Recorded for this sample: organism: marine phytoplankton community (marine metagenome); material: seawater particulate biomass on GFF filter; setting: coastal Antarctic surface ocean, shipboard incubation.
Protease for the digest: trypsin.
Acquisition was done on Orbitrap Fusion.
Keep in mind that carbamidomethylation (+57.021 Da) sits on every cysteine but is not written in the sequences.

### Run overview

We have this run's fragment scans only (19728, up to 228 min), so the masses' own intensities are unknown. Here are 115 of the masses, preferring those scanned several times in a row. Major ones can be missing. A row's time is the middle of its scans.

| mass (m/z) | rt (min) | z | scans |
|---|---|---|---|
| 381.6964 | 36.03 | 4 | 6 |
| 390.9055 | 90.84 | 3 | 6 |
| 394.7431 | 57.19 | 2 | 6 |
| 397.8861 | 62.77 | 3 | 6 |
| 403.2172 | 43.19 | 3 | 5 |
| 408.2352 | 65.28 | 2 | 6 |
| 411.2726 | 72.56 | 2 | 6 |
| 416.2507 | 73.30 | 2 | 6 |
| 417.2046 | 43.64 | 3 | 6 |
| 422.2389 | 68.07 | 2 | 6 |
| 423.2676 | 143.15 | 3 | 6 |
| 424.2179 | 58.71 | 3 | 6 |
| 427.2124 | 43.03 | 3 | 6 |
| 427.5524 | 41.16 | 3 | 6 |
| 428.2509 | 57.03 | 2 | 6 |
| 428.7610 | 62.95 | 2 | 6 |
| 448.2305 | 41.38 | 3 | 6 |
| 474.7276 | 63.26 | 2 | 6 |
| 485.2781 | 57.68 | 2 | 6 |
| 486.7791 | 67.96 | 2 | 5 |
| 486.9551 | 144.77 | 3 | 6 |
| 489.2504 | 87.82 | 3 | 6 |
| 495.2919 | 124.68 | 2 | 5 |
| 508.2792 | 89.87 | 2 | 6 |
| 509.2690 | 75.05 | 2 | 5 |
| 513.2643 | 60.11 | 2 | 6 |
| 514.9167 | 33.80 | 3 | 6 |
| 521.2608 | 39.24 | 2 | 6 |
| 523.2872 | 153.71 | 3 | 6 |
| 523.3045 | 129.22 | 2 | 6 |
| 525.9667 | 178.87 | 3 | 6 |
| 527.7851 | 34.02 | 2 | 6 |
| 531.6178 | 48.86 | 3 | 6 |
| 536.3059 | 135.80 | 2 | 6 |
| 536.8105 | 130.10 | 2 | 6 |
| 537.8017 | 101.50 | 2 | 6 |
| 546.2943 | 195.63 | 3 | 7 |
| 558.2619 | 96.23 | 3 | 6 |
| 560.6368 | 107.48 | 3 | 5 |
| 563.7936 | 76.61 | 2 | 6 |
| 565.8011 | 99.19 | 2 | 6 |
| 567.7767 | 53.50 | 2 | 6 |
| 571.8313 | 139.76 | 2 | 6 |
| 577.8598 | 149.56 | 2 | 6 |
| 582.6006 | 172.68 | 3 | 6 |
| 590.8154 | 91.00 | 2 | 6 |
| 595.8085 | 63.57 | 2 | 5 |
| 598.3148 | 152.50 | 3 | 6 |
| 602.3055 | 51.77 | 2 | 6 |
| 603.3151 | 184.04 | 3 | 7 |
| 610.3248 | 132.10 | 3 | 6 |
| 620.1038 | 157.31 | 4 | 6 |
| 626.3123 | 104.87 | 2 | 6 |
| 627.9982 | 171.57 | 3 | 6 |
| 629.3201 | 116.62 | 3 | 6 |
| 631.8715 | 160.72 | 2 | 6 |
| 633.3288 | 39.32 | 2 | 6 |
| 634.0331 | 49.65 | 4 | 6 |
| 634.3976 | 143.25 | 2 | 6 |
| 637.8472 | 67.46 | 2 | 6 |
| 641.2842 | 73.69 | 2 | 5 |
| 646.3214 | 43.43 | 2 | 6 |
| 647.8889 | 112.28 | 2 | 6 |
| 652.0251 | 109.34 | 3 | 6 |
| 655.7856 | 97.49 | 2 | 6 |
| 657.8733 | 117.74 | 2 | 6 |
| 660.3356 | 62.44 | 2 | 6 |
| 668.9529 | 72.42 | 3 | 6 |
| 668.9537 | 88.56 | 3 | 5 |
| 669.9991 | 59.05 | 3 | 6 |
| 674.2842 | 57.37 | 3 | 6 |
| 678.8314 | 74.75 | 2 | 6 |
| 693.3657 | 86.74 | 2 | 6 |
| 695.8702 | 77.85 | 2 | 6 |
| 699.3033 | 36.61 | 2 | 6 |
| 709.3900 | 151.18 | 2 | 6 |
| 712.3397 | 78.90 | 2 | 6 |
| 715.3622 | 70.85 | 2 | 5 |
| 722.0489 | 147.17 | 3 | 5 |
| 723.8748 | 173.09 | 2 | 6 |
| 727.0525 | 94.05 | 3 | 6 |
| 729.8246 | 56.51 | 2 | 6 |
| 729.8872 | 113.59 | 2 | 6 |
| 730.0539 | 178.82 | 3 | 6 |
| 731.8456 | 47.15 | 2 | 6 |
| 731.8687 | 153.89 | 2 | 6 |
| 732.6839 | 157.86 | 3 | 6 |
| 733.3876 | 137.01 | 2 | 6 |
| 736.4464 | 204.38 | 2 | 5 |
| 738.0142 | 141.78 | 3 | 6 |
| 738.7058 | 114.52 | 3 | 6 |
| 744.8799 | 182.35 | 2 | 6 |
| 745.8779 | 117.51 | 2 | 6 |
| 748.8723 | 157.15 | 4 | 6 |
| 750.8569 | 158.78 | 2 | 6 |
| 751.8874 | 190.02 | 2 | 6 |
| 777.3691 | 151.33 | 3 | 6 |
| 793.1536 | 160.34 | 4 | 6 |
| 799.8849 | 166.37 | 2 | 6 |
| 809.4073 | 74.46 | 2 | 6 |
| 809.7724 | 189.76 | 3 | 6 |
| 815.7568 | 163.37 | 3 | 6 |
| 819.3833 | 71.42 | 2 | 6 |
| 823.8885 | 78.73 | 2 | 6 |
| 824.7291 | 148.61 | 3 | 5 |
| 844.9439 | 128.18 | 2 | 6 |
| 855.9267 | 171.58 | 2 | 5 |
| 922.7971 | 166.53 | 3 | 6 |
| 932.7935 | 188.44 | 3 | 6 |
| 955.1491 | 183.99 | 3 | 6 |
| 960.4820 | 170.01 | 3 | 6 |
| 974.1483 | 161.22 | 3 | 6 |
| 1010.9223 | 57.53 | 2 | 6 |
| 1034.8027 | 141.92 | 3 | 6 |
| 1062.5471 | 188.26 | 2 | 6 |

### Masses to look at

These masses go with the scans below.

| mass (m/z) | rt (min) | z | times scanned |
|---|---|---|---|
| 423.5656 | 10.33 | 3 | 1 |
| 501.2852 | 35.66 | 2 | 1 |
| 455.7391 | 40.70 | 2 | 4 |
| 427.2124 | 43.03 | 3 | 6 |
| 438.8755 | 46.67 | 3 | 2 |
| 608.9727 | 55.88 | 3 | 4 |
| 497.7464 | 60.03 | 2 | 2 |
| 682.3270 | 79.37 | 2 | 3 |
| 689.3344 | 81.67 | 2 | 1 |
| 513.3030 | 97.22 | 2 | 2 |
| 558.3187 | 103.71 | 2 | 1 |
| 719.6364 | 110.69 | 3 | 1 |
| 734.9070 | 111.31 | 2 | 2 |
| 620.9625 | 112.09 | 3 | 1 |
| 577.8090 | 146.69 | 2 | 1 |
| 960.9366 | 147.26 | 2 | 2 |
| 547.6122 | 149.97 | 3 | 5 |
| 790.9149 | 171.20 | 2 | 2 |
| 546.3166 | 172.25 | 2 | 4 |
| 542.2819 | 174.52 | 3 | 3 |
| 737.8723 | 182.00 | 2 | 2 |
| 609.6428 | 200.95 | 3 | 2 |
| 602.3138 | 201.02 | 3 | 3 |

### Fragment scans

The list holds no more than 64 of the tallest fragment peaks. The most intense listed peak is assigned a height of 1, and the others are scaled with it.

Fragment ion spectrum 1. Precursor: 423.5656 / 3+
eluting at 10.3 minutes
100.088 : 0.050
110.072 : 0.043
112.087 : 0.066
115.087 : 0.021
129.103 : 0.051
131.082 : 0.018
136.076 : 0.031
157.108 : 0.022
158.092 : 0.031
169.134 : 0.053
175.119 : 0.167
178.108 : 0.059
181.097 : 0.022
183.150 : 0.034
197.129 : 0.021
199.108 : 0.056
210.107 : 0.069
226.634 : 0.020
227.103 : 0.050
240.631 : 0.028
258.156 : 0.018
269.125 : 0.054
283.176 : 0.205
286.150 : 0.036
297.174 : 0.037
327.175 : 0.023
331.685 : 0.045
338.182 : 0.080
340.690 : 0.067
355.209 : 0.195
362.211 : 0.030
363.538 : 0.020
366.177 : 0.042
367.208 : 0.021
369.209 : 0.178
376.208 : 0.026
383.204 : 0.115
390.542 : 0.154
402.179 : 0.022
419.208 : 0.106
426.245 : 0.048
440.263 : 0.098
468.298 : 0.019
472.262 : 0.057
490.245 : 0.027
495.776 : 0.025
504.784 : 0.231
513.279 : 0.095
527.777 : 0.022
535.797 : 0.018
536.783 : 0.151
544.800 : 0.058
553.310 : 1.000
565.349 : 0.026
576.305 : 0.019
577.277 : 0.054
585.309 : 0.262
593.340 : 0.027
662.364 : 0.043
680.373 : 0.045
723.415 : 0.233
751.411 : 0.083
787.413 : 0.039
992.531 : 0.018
Top candidate: VPERPISAPM[Oxidation]R
Reliability: very strong
Lower-ranked matches: n/a
Matched peaks: imm(R-NH3) at 112.087 | y1-H2O at 157.108 | y1-NH3 at 158.092 | a2 at 169.134 | y1 at 175.119 | y3-CH4SO++ at 178.108 | b2 at 197.129 | y3++ at 210.107 | y2-CH4SO at 258.156 | y3-CH4SO at 355.209 | int PER at 383.204 | y10+++ at 390.542 | y3-NH3 at 402.179 | y3 at 419.208 | y4-CH4SO at 426.245 | y8-CH4SO++ at 440.263 | y8++ at 472.262 | y4 at 490.245 | y9-CH4SO++ at 504.784 | y5-CH4SO at 513.279 | y9-H2O++ at 527.777 | y9++ at 536.783 | y10-CH4SO++ at 553.310 | y10-H2O++ at 576.305 | y5 at 577.277 | y10++ at 585.309 | int PERPI at 593.340 | int PERPIS at 680.373 | y7-CH4SO at 723.415 | y7 at 787.413

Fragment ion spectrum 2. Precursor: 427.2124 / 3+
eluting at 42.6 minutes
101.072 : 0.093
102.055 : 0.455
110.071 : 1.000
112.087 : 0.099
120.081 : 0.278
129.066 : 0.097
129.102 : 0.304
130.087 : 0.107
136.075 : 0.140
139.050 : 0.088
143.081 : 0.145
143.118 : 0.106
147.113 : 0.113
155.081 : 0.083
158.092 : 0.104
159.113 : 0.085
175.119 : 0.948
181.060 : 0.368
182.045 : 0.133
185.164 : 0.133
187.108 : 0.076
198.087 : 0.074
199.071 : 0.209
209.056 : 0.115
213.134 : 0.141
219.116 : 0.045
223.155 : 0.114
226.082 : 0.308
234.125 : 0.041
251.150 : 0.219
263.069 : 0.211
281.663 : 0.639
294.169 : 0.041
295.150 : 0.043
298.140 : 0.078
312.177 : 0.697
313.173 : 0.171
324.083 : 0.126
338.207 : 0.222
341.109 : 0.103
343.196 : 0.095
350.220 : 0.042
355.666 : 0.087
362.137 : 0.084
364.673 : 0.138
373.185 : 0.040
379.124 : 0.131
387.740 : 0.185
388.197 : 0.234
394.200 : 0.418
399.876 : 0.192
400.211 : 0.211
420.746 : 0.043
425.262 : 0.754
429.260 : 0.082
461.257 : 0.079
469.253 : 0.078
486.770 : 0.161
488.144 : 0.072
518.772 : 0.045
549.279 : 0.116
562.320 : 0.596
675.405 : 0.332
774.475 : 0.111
Top candidate: ENDM[Oxidation]VLHLHR
Reliability: moderate
Lower-ranked matches: n/a
Matched peaks: a1 at 102.055 | imm(H) at 110.071 | imm(R-NH3) at 112.087 | y1-NH3 at 158.092 | y1 at 175.119 | y3++ at 213.134 | int LH-CO at 223.155 | b2-H2O at 226.082 | int LH at 251.150 | int DM[Oxidation] at 263.069 | y4++ at 281.663 | y2-H2O at 294.169 | y2-NH3 at 295.150 | y2 at 312.177 | y5++ at 338.207 | b3-H2O at 341.109 | int VLH at 350.220 | int DM[Oxidation]V at 362.137 | y6++ at 387.740 | y3 at 425.262 | y7-CH4SO++ at 429.260 | y7++ at 461.257 | y8-CH4SO++ at 486.770 | b4-H2O at 488.144 | y8++ at 518.772 | y4 at 562.320 | y5 at 675.405 | y6 at 774.475

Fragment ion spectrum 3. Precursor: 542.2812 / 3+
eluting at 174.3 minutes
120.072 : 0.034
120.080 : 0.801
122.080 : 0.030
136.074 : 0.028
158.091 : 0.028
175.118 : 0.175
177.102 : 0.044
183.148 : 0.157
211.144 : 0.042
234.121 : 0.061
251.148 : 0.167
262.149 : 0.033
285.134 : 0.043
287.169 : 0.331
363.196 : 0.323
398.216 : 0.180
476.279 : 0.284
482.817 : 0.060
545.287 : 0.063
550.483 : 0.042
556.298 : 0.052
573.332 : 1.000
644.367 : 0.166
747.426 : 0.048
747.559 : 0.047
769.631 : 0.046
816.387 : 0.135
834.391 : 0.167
Top candidate: LHFFMTGFAPLTSR
Reliability: very strong
Lower-ranked matches: n/a
Matched peaks: imm(F) at 120.080 | y1-NH3 at 158.091 | y1 at 175.118 | int PL-CO at 183.148 | int PL at 211.144 | b2 at 251.148 | y2 at 262.149 | int HF at 285.134 | y5++ at 287.169 | y3 at 363.196 | b3 at 398.216 | y4 at 476.279 | b4 at 545.287 | y5 at 573.332 | y6 at 644.367 | b7-H2O at 816.387 | b7 at 834.391

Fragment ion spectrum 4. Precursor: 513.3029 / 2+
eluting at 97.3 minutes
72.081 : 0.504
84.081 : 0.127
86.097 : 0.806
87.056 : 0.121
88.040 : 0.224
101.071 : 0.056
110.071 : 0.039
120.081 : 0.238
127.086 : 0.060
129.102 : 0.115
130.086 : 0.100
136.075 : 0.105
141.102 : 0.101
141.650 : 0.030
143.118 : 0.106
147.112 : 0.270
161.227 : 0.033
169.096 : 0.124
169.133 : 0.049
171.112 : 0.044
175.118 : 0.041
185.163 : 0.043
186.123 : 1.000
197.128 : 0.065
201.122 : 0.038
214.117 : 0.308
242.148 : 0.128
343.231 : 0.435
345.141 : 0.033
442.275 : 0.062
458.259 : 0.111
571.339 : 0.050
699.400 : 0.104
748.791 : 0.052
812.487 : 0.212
Top candidate: NVLQIDPVK
Reliability: very strong
Lower-ranked matches: n/a
Matched peaks: imm(V) at 72.081 | imm(K-NH3) at 84.081 | imm(L/I) at 86.097 | a1 at 87.056 | imm(D) at 88.040 | imm(Q) at 101.071 | y1-H2O at 129.102 | y1-NH3 at 130.086 | y1 at 147.112 | int PV-CO at 169.133 | a2 at 186.123 | int PV at 197.128 | b2 at 214.117 | int LQ at 242.148 | y3 at 343.231 | y4 at 458.259 | y5 at 571.339 | y6 at 699.400 | y7 at 812.487

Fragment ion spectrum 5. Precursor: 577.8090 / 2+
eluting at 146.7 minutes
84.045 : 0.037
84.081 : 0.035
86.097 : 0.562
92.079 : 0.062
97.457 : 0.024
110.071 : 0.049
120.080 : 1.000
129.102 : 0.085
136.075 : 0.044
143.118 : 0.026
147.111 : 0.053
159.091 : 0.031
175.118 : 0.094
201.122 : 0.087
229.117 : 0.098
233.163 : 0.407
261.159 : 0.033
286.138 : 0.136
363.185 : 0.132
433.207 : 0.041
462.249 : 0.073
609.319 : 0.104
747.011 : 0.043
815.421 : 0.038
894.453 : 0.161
Top candidate: no reliable match

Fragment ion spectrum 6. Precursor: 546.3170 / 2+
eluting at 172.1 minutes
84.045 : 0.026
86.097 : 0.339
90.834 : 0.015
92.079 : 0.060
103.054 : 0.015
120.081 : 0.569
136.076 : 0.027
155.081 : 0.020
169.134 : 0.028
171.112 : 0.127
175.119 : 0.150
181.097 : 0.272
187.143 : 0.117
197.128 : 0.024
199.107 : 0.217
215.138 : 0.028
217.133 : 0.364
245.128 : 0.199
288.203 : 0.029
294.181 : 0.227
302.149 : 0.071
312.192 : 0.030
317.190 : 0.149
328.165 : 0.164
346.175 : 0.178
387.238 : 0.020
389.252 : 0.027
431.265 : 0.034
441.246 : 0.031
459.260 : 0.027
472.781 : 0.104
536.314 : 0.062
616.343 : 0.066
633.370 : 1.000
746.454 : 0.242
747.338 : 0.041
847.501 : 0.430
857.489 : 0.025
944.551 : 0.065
Top candidate: FPTLPFTIR
Reliability: very strong
Lower-ranked matches: n/a
Matched peaks: imm(L/I) at 86.097 | imm(F) at 120.081 | int PT-CO at 171.112 | y1 at 175.119 | int PT-H2O at 181.097 | int TL-CO at 187.143 | int TL-H2O at 197.128 | int PT at 199.107 | int TL at 215.138 | a2 at 217.133 | b2 at 245.128 | y2 at 288.203 | int PTL-H2O at 294.181 | int PTL at 312.192 | y5++ at 317.190 | b3-H2O at 328.165 | b3 at 346.175 | y3 at 389.252 | a4 at 431.265 | b4-H2O at 441.246 | b4 at 459.260 | y8++ at 472.781 | y4 at 536.314 | y5-NH3 at 616.343 | y5 at 633.370 | y6 at 746.454 | y7 at 847.501 | y8 at 944.551

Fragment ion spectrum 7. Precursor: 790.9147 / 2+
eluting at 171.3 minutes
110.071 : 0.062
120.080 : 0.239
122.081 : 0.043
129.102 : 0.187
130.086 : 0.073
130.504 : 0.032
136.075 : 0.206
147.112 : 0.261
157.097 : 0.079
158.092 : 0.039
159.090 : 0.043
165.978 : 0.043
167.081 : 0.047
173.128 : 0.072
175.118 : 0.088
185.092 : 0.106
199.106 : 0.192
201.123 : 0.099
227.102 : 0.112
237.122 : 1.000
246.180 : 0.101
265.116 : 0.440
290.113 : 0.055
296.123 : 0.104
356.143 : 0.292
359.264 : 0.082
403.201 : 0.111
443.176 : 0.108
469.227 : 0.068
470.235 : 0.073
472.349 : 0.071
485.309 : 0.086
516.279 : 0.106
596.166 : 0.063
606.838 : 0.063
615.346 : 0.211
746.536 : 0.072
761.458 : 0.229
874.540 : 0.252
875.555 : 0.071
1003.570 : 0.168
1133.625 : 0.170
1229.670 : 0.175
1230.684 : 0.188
Top candidate: TYSPEEISAMILVK
Reliability: very strong
Lower-ranked matches: n/a
Matched peaks: y1-H2O at 129.102 | y1-NH3 at 130.086 | imm(Y) at 136.075 | y1 at 147.112 | int SP-CO at 157.097 | int SP-H2O at 167.081 | int IS-CO at 173.128 | int SP at 185.092 | int PE-CO at 199.106 | int IS at 201.123 | int PE at 227.102 | a2 at 237.122 | y2 at 246.180 | b2 at 265.116 | int SAM at 290.113 | int PEE at 356.143 | y3 at 359.264 | int ISAM at 403.201 | int SPEE at 443.176 | int PEEI at 469.227 | y4 at 472.349 | y11-NH3++ at 606.838 | y11++ at 615.346 | y7 at 761.458 | y8 at 874.540 | y9 at 1003.570 | y11 at 1229.670 | y11 isotope at 1230.684

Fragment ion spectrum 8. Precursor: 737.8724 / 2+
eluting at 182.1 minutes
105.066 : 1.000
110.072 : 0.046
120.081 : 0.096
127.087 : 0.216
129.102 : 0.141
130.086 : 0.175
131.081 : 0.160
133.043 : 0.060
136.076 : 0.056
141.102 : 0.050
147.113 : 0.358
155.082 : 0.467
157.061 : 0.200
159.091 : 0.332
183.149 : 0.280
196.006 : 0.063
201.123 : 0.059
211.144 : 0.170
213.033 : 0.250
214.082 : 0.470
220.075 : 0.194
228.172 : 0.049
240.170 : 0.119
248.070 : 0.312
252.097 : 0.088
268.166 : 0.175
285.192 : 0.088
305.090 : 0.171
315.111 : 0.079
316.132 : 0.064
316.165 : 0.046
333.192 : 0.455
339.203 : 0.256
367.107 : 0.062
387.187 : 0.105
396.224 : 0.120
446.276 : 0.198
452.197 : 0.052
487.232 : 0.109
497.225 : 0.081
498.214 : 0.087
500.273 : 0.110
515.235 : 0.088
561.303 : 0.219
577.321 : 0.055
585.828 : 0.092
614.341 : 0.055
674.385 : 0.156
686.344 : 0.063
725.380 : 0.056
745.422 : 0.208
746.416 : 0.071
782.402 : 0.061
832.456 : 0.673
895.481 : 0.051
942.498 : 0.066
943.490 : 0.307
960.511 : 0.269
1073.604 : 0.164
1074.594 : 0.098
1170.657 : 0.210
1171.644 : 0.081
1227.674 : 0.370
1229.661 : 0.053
Top candidate: SCGPLQSALDLWK
Reliability: moderate
Lower-ranked matches: n/a
Matched peaks: int GP-CO at 127.087 | y1-H2O at 129.102 | y1-NH3 at 130.086 | imm(C(cam)) at 133.043 | y1 at 147.113 | int GP at 155.082 | imm(W) at 159.091 | int PL-CO at 183.149 | int PL at 211.144 | a2 at 220.075 | b2 at 248.070 | int GPL at 268.166 | b3 at 305.090 | int CGP at 315.111 | y2-NH3 at 316.165 | y2 at 333.192 | int PLQ at 339.203 | int SALD at 387.187 | int GPLQ at 396.224 | y3 at 446.276 | a5 at 487.232 | b5-H2O at 497.225 | b5 at 515.235 | y4 at 561.303 | y10-NH3++ at 577.321 | y10++ at 585.828 | y11++ at 614.341 | y5 at 674.385 | y6 at 745.422 | y7 at 832.456 | y8-H2O at 942.498 | y8-NH3 at 943.490 | y8 at 960.511 | y9 at 1073.604 | y10 at 1170.657 | y11 at 1227.674

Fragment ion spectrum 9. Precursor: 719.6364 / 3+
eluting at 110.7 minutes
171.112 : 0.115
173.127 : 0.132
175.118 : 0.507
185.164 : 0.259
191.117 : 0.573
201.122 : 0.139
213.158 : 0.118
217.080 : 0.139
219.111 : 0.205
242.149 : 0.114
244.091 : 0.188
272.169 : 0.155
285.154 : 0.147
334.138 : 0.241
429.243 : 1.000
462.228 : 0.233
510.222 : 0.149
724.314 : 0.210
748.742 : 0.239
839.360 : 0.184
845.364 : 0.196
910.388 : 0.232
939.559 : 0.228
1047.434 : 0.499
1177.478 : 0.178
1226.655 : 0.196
Top candidate: FADAGVM[Oxidation]CIEHADFDGTER
Reliability: strong
Lower-ranked matches: n/a
Matched peaks: y1 at 175.118 | a2 at 191.117 | b2 at 219.111 | int DAG at 244.091 | b3 at 334.138 | y4 at 462.228 | y6 at 724.314 | y7 at 839.360 | y8 at 910.388 | y9 at 1047.434

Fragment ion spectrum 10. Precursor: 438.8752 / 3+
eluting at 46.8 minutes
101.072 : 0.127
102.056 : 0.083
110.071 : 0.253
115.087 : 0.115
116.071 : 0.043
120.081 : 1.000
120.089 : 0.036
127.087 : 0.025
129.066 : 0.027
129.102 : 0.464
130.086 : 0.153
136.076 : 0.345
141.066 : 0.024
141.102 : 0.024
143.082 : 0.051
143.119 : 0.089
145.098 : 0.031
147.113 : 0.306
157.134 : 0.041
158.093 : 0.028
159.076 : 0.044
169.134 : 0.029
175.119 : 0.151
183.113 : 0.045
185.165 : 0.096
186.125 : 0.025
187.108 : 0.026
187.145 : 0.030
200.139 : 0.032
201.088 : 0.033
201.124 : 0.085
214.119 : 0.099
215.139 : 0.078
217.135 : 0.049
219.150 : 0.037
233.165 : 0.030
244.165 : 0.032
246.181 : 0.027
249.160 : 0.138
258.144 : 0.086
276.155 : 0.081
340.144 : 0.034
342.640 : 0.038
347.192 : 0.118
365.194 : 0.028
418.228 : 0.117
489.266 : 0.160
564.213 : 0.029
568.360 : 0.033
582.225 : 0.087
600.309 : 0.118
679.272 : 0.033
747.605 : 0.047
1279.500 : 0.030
Top candidate: GSAHNDPFAAAEK
Reliability: very strong
Lower-ranked matches: n/a
Matched peaks: imm(E) at 102.056 | imm(H) at 110.071 | int AA-CO at 115.087 | imm(F) at 120.081 | y1-H2O at 129.102 | y1-NH3 at 130.086 | int SA-H2O at 141.066 | int AA at 143.082 | y1 at 147.113 | int SA at 159.076 | int AE at 201.088 | int AAA at 214.119 | y2-H2O at 258.144 | y2 at 276.155 | b7++ at 340.144 | y3 at 347.192 | y4 at 418.228 | y5 at 489.266 | b6-H2O at 564.213 | b6 at 582.225 | b7 at 679.272

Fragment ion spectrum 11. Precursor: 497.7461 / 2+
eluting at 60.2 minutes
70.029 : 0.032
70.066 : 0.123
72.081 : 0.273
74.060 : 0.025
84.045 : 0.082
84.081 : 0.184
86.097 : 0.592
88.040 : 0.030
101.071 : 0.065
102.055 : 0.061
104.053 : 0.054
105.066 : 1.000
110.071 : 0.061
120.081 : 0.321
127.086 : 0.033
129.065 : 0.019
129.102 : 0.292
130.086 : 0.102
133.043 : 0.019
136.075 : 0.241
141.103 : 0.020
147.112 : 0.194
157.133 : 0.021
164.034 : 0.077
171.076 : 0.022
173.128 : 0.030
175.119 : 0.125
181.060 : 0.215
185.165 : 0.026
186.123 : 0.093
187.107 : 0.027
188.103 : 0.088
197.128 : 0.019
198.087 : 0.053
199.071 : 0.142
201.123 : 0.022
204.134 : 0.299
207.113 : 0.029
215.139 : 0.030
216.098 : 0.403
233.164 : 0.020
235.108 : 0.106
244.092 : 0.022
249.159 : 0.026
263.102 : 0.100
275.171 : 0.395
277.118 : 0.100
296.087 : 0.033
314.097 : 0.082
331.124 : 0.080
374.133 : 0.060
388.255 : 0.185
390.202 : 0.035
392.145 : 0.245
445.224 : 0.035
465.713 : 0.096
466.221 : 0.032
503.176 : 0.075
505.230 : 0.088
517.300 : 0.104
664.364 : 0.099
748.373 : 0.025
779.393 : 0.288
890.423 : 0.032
Top candidate: SQDFELAGK
Reliability: very strong
Lower-ranked matches: n/a
Matched peaks: imm(E-H2O) at 84.045 | imm(K-NH3) at 84.081 | imm(L/I) at 86.097 | imm(D) at 88.040 | imm(Q) at 101.071 | imm(E) at 102.055 | imm(F) at 120.081 | int AG at 129.065 | y1-H2O at 129.102 | y1-NH3 at 130.086 | y1 at 147.112 | y2-H2O at 186.123 | y2-NH3 at 187.107 | a2 at 188.103 | b2-H2O at 198.087 | b2-NH3 at 199.071 | y2 at 204.134 | b2 at 216.098 | int DF-CO at 235.108 | int QD at 244.092 | int DF at 263.102 | y3 at 275.171 | int FE at 277.118 | b3-NH3 at 314.097 | b3 at 331.124 | int DFE-H2O at 374.133 | y4 at 388.255 | y7++ at 390.202 | int DFE at 392.145 | y8-H2O++ at 445.224 | int DFEL at 505.230 | y5 at 517.300 | y6 at 664.364 | y7 at 779.393 | y8-NH3 at 890.423

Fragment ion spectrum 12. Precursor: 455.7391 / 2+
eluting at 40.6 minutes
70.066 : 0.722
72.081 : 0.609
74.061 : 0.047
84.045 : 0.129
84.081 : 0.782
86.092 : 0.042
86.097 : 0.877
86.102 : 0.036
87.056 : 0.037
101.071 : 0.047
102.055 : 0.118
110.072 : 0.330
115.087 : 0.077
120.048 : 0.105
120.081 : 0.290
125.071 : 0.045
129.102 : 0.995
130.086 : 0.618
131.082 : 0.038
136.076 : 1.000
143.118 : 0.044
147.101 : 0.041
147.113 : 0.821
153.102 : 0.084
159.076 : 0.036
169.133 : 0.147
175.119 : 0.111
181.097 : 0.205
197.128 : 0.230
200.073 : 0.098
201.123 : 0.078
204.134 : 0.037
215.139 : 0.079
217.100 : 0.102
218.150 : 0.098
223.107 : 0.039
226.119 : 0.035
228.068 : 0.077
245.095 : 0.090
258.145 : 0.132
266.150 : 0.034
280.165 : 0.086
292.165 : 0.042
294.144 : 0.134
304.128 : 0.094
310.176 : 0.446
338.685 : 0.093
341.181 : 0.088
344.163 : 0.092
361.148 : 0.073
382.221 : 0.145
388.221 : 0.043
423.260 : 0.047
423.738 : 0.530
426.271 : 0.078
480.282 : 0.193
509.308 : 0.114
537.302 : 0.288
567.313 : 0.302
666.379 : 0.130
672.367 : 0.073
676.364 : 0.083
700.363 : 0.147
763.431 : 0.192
Top candidate: M[Oxidation]PVSGIYK
Reliability: very strong
Lower-ranked matches: n/a
Matched peaks: imm(P) at 70.066 | imm(V) at 72.081 | imm(K-NH3) at 84.081 | imm(L/I) at 86.097 | a1 at 120.048 | y1-H2O at 129.102 | y1-NH3 at 130.086 | imm(Y) at 136.076 | y1 at 147.113 | int PV-CO at 169.133 | b2-CH4SO at 181.097 | int PV at 197.128 | a2 at 217.100 | b2 at 245.095 | int SGI at 258.145 | b3-CH4SO at 280.165 | y2-H2O at 292.165 | y2 at 310.176 | int PVSG at 341.181 | b3 at 344.163 | y7++ at 382.221 | y3 at 423.260 | parent-CH4SO++ at 423.738 | y4 at 480.282 | b6-CH4SO at 537.302 | y5 at 567.313 | y6 at 666.379 | b7-CH4SO at 700.363 | y7 at 763.431

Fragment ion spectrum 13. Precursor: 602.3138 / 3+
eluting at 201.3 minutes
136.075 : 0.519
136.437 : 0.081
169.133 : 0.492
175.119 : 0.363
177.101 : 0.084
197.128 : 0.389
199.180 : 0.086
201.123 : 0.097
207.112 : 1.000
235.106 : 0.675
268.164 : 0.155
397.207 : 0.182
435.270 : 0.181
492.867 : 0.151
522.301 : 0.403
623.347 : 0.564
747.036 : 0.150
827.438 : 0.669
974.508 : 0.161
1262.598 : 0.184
Top candidate: AYLPVAESFGFTSFLR
Reliability: strong
Lower-ranked matches: n/a
Matched peaks: imm(Y) at 136.075 | int PV-CO at 169.133 | y1 at 175.119 | int PV at 197.128 | a2 at 207.112 | b2 at 235.106 | int PVA at 268.164 | int PVAE at 397.207 | y3 at 435.270 | y4 at 522.301 | y5 at 623.347 | y7 at 827.438 | y8 at 974.508

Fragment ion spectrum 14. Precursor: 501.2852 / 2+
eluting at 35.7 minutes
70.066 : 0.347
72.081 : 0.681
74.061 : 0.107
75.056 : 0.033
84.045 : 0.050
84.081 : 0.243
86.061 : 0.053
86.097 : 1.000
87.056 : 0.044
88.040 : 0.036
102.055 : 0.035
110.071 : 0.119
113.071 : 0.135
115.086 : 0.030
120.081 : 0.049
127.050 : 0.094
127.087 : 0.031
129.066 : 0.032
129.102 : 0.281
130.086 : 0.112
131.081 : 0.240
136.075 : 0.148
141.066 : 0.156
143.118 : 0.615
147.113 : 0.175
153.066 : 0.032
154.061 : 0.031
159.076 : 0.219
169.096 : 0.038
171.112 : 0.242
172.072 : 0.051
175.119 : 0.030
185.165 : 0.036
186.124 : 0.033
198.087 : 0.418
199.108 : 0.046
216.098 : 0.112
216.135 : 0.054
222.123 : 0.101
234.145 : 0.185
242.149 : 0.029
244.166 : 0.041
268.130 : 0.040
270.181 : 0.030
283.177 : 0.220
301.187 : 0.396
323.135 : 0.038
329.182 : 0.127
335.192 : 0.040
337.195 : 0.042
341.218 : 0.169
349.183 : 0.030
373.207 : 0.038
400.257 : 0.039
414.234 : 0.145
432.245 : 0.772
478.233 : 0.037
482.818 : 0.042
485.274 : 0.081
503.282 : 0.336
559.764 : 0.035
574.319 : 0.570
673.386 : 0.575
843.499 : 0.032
Top candidate: GTGIVAAPTSK
Reliability: very strong
Lower-ranked matches: n/a
Matched peaks: imm(P) at 70.066 | imm(V) at 72.081 | imm(T) at 74.061 | imm(K-NH3) at 84.081 | imm(L/I) at 86.097 | y1-H2O at 129.102 | y1-NH3 at 130.086 | a2 at 131.081 | b2-H2O at 141.066 | int GI-CO at 143.118 | y1 at 147.113 | b2 at 159.076 | int AP at 169.096 | int GI at 171.112 | b3-H2O at 198.087 | int PT at 199.108 | b3 at 216.098 | y2-H2O at 216.135 | y2 at 234.145 | int VAA at 242.149 | int GIV at 270.181 | a4 at 301.187 | b4 at 329.182 | y3 at 335.192 | y7++ at 337.195 | int GIVA at 341.218 | y4-H2O at 414.234 | y4 at 432.245 | y5-H2O at 485.274 | y5 at 503.282 | y6 at 574.319 | y7 at 673.386 | y9 at 843.499

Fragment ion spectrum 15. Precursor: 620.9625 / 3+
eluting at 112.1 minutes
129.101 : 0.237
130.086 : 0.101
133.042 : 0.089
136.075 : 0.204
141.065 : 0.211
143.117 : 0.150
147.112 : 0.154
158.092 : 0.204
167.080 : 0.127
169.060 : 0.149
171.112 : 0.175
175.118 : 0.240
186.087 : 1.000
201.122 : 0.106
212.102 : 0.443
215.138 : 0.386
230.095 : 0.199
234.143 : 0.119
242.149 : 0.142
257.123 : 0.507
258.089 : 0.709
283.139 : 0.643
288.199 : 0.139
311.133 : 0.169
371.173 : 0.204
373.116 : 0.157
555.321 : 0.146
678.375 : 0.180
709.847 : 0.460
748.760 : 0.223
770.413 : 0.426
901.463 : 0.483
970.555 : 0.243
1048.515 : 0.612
Top candidate: ANAADPCLFMSQHLASK
Reliability: very strong
Lower-ranked matches: n/a
Matched peaks: y1-H2O at 129.101 | y1-NH3 at 130.086 | imm(C(cam)) at 133.042 | y1 at 147.112 | a2 at 158.092 | b2-NH3 at 169.060 | b2 at 186.087 | y4-NH3++ at 201.122 | int PC-CO at 230.095 | y2 at 234.143 | b3 at 257.123 | int PC at 258.089 | b4-NH3 at 311.133 | int PCL at 371.173 | int DPC at 373.116 | y5 at 555.321 | y12++ at 709.847 | y7 at 770.413 | y9 at 1048.515

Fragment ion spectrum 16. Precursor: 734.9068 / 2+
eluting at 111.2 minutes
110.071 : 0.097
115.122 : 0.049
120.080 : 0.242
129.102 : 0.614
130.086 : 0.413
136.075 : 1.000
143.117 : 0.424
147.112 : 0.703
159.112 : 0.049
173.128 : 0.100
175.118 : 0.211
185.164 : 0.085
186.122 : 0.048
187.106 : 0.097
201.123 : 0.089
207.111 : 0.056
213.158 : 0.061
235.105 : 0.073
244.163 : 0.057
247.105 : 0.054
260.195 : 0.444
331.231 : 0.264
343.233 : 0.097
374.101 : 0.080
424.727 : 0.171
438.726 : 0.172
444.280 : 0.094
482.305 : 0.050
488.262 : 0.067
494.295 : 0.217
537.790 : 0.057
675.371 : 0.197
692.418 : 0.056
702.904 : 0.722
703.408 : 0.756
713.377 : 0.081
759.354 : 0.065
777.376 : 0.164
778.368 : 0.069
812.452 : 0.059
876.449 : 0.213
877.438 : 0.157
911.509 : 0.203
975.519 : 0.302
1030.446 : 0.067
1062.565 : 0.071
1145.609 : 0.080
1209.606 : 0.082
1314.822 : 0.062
Top candidate: KTVTAM[Oxidation]DIVYALK
Reliability: strong
Lower-ranked matches: n/a
Matched peaks: y1-H2O at 129.102 | y1-NH3 at 130.086 | imm(Y) at 136.075 | y1 at 147.112 | int TV-CO at 173.128 | int IV-CO at 185.164 | int TV at 201.123 | int YA-CO at 207.111 | int IV at 213.158 | int YA at 235.105 | y2 at 260.195 | y3 at 331.231 | b8++ at 438.726 | b9++ at 488.262 | y4 at 494.295 | parent-CH4SO++ at 702.904 | parent-CH4SO++ isotope at 703.408 | b8-CH4SO at 812.452 | b8 at 876.449 | b9-CH4SO at 911.509 | b9 at 975.519 | b11-CH4SO at 1145.609 | b11 at 1209.606

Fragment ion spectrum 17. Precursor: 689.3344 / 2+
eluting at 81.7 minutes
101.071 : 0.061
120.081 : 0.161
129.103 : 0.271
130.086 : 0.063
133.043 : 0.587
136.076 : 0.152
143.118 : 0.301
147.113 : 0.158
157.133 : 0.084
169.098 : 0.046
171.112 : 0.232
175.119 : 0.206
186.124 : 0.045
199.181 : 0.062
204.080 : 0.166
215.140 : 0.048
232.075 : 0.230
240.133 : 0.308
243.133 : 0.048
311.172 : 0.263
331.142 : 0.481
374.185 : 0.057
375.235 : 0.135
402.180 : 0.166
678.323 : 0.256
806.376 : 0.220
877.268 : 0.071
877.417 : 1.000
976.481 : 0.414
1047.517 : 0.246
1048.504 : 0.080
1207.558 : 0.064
Top candidate: GLCAVAQCE[Methyl]SLR
Reliability: strong
Lower-ranked matches: n/a
Matched peaks: imm(Q) at 101.071 | imm(C(cam)) at 133.043 | a2 at 143.118 | b2 at 171.112 | y1 at 175.119 | int CA-CO at 204.080 | int CA at 232.075 | b3 at 331.142 | a4 at 374.185 | y3 at 375.235 | b4 at 402.180 | y5 at 678.323 | y6 at 806.376 | y7 at 877.417 | y8 at 976.481 | y9 at 1047.517 | y10 at 1207.558

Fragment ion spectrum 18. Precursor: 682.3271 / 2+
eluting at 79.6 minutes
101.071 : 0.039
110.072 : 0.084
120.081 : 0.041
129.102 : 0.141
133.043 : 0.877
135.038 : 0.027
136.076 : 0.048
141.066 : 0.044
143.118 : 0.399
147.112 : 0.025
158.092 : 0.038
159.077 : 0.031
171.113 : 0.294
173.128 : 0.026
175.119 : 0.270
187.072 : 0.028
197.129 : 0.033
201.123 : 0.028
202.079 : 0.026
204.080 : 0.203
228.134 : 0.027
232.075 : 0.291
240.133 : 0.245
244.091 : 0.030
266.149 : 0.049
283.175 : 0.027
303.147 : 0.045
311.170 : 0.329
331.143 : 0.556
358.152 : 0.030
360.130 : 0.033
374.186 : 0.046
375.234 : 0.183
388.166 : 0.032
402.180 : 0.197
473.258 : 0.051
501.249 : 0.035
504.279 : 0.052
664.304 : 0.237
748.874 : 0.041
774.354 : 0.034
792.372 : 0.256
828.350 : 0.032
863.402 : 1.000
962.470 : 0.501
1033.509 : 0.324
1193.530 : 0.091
Against scan 17, this peptide measures about 14.01 Da lighter. Recurring here: scan 17's b2, b3, b4, y1 and y3. Moved by the same mass: scan 17's y5 to 664.304, y6 to 792.372, y7 to 863.402, y8 to 962.470, y9 to 1033.509.
Top candidate: GLCAVAQCESLR
Reliability: very strong
Lower-ranked matches: n/a
Matched peaks: imm(Q) at 101.071 | imm(C(cam)) at 133.043 | a2 at 143.118 | y1-NH3 at 158.092 | b2 at 171.113 | int SL-CO at 173.128 | y1 at 175.119 | int SL at 201.123 | int CA-CO at 204.080 | int CA at 232.075 | a3 at 303.147 | b3 at 331.143 | int AQC at 360.130 | a4 at 374.186 | y3 at 375.234 | b4 at 402.180 | b5 at 501.249 | y4 at 504.279 | y5 at 664.304 | y6-H2O at 774.354 | y6 at 792.372 | y7 at 863.402 | y8 at 962.470 | y9 at 1033.509 | y10 at 1193.530

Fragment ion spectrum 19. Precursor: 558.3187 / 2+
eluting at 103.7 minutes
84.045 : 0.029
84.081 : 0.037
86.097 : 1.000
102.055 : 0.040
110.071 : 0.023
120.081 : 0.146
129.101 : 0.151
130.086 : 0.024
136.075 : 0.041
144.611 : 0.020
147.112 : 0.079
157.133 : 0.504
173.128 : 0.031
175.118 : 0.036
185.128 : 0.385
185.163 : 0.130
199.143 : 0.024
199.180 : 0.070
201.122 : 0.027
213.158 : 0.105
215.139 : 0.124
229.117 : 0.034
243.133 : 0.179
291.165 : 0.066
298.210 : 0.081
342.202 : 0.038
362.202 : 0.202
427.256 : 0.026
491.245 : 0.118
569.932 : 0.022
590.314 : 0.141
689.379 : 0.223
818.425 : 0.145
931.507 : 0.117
Top candidate: no confident match

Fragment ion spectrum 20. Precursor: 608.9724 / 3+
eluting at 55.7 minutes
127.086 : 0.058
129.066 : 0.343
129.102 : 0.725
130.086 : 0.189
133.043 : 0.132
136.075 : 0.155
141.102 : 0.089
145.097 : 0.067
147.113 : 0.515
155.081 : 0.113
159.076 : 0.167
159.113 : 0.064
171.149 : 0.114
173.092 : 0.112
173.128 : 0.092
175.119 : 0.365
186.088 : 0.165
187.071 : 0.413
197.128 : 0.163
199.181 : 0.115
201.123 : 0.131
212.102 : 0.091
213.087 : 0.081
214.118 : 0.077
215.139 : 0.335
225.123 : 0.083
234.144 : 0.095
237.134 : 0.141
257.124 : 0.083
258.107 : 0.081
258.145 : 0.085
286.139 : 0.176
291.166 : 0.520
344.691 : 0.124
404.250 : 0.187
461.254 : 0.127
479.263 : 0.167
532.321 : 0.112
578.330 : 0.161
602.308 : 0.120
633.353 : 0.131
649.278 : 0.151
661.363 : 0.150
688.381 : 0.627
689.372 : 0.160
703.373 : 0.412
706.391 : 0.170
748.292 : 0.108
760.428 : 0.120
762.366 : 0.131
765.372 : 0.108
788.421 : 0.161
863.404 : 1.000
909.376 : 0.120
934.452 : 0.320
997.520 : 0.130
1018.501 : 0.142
Top candidate: EIVHVQAGQCGNQIGSK
Reliability: very strong
Lower-ranked matches: n/a
Matched peaks: int AG at 129.066 | y1-H2O at 129.102 | y1-NH3 at 130.086 | imm(C(cam)) at 133.043 | y1 at 147.113 | int GQ at 186.088 | a2 at 215.139 | b2-H2O at 225.123 | y2 at 234.144 | int VH at 237.134 | int QAG at 257.124 | y5-NH3++ at 258.145 | y3 at 291.166 | b6-H2O++ at 344.691 | y4 at 404.250 | b4-H2O at 461.254 | b4 at 479.263 | b5 at 578.330 | b6-H2O at 688.381 | y7 at 703.373 | b6 at 706.391 | y8 at 863.404

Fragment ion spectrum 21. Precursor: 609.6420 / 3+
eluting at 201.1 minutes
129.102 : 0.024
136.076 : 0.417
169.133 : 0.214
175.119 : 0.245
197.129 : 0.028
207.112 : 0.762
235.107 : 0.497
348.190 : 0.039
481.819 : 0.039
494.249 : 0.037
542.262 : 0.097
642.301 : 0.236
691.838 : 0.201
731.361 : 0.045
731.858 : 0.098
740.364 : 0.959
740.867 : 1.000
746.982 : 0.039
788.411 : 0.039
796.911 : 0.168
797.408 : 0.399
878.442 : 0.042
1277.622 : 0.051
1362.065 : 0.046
Top candidate: AYLPVAESFGFTSFLR and a sodium ion in place of a proton (+21.982 Da), position not fixed by the fragments
Reliability: weak
Lower-ranked matches: n/a
Matched peaks: imm(Y) at 136.076 | int PV-CO at 169.133 | y1 at 175.119 | int PV at 197.129 | a2 at 207.112 | b2 at 235.107 | b3 at 348.190 | y11++ at 642.301 | y12++ at 691.838 | y13-H2O++ at 731.361 | y13-NH3++ at 731.858 | y13++ at 740.364 | y13++ isotope at 740.867 | y14++ at 796.911 | y15++ at 878.442

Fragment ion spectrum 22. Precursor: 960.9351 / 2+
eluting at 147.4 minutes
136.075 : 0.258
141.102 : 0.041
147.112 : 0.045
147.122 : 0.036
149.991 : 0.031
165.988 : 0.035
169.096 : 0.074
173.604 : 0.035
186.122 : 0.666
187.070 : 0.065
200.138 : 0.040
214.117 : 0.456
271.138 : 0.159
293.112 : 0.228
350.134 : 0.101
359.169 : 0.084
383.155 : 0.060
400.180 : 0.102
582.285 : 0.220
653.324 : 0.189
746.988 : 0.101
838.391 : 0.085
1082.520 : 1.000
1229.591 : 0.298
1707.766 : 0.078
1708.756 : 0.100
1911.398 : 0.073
Top candidate: none found

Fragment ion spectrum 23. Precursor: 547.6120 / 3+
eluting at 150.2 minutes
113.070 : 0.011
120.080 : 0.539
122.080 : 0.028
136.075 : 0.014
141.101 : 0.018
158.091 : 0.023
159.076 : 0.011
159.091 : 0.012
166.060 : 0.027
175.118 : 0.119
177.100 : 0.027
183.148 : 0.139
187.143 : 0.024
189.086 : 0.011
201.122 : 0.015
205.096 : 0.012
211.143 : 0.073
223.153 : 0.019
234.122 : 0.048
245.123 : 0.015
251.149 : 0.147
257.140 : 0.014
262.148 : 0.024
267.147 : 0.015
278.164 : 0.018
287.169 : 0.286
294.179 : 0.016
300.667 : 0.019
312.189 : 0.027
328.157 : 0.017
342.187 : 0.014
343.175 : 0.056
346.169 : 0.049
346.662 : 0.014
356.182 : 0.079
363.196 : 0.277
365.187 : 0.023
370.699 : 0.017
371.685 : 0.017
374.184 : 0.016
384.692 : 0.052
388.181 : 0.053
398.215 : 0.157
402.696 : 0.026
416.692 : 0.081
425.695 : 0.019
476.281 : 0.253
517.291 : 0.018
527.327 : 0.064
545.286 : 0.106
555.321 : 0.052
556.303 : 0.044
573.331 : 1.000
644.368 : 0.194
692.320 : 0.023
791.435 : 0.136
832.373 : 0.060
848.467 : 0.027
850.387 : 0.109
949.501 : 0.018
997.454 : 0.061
Relative to scan 3, the neutral mass is about 15.99 Da heavier. The peaks in common include that scan's b4, y1, y2, y3, y4, y5, y5++ and y6. Shifted by that mass: that scan's b7 to 850.387.
Top candidate: LHFFM[Oxidation]TGFAPLTSR
Reliability: very strong
Lower-ranked matches: n/a
Matched peaks: imm(F) at 120.080 | y1-NH3 at 158.091 | int TG at 159.076 | y1 at 175.118 | int GF-CO at 177.100 | int PL-CO at 183.148 | int TS at 189.086 | int GF at 205.096 | int PL at 211.143 | a2 at 223.153 | y2-NH3 at 245.123 | b2 at 251.149 | y2 at 262.148 | y5-H2O++ at 278.164 | y5++ at 287.169 | int PLT-H2O at 294.179 | int PLT at 312.189 | y3-NH3 at 346.169 | b5++ at 346.662 | y3 at 363.196 | b6-H2O++ at 388.181 | b3 at 398.215 | b7-H2O++ at 416.692 | b7++ at 425.695 | y4 at 476.281 | a4 at 517.291 | b4 at 545.286 | y5-H2O at 555.321 | y5-NH3 at 556.303 | y5 at 573.331 | y6 at 644.368 | b5 at 692.320 | y7 at 791.435 | b7-H2O at 832.373 | b7 at 850.387 | y9 at 949.501 | b8 at 997.454

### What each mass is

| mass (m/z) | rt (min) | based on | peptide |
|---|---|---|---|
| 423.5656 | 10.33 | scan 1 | VPERPISAPM[Oxidation]R |
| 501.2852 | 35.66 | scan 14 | GTGIVAAPTSK |
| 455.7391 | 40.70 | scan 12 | M[Oxidation]PVSGIYK |
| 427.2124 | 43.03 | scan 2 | ENDM[Oxidation]VLHLHR (uncertain) |
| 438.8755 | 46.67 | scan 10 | GSAHNDPFAAAEK |
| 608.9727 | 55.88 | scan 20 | EIVHVQAGQCGNQIGSK |
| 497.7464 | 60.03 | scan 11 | SQDFELAGK |
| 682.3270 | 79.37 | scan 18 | GLCAVAQCESLR |
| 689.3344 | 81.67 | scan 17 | GLCAVAQCE[Methyl]SLR |
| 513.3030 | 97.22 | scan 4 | NVLQIDPVK |
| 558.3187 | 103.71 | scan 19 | unassigned |
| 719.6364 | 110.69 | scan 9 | FADAGVM[Oxidation]CIEHADFDGTER |
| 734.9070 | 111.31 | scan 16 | KTVTAM[Oxidation]DIVYALK |
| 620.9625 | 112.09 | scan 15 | ANAADPCLFMSQHLASK |
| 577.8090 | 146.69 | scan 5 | unassigned |
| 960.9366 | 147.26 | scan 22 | unassigned |
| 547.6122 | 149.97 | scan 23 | LHFFM[Oxidation]TGFAPLTSR |
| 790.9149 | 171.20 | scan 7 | TYSPEEISAMILVK |
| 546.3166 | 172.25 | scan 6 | FPTLPFTIR |
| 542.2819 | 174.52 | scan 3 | LHFFMTGFAPLTSR |
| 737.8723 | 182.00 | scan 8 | SCGPLQSALDLWK (uncertain) |
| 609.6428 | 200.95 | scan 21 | AYLPVAESFGFTSFLR with a sodium ion in place of a proton (+21.982 Da); the site is not settled (only a guess) |
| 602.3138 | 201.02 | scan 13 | AYLPVAESFGFTSFLR |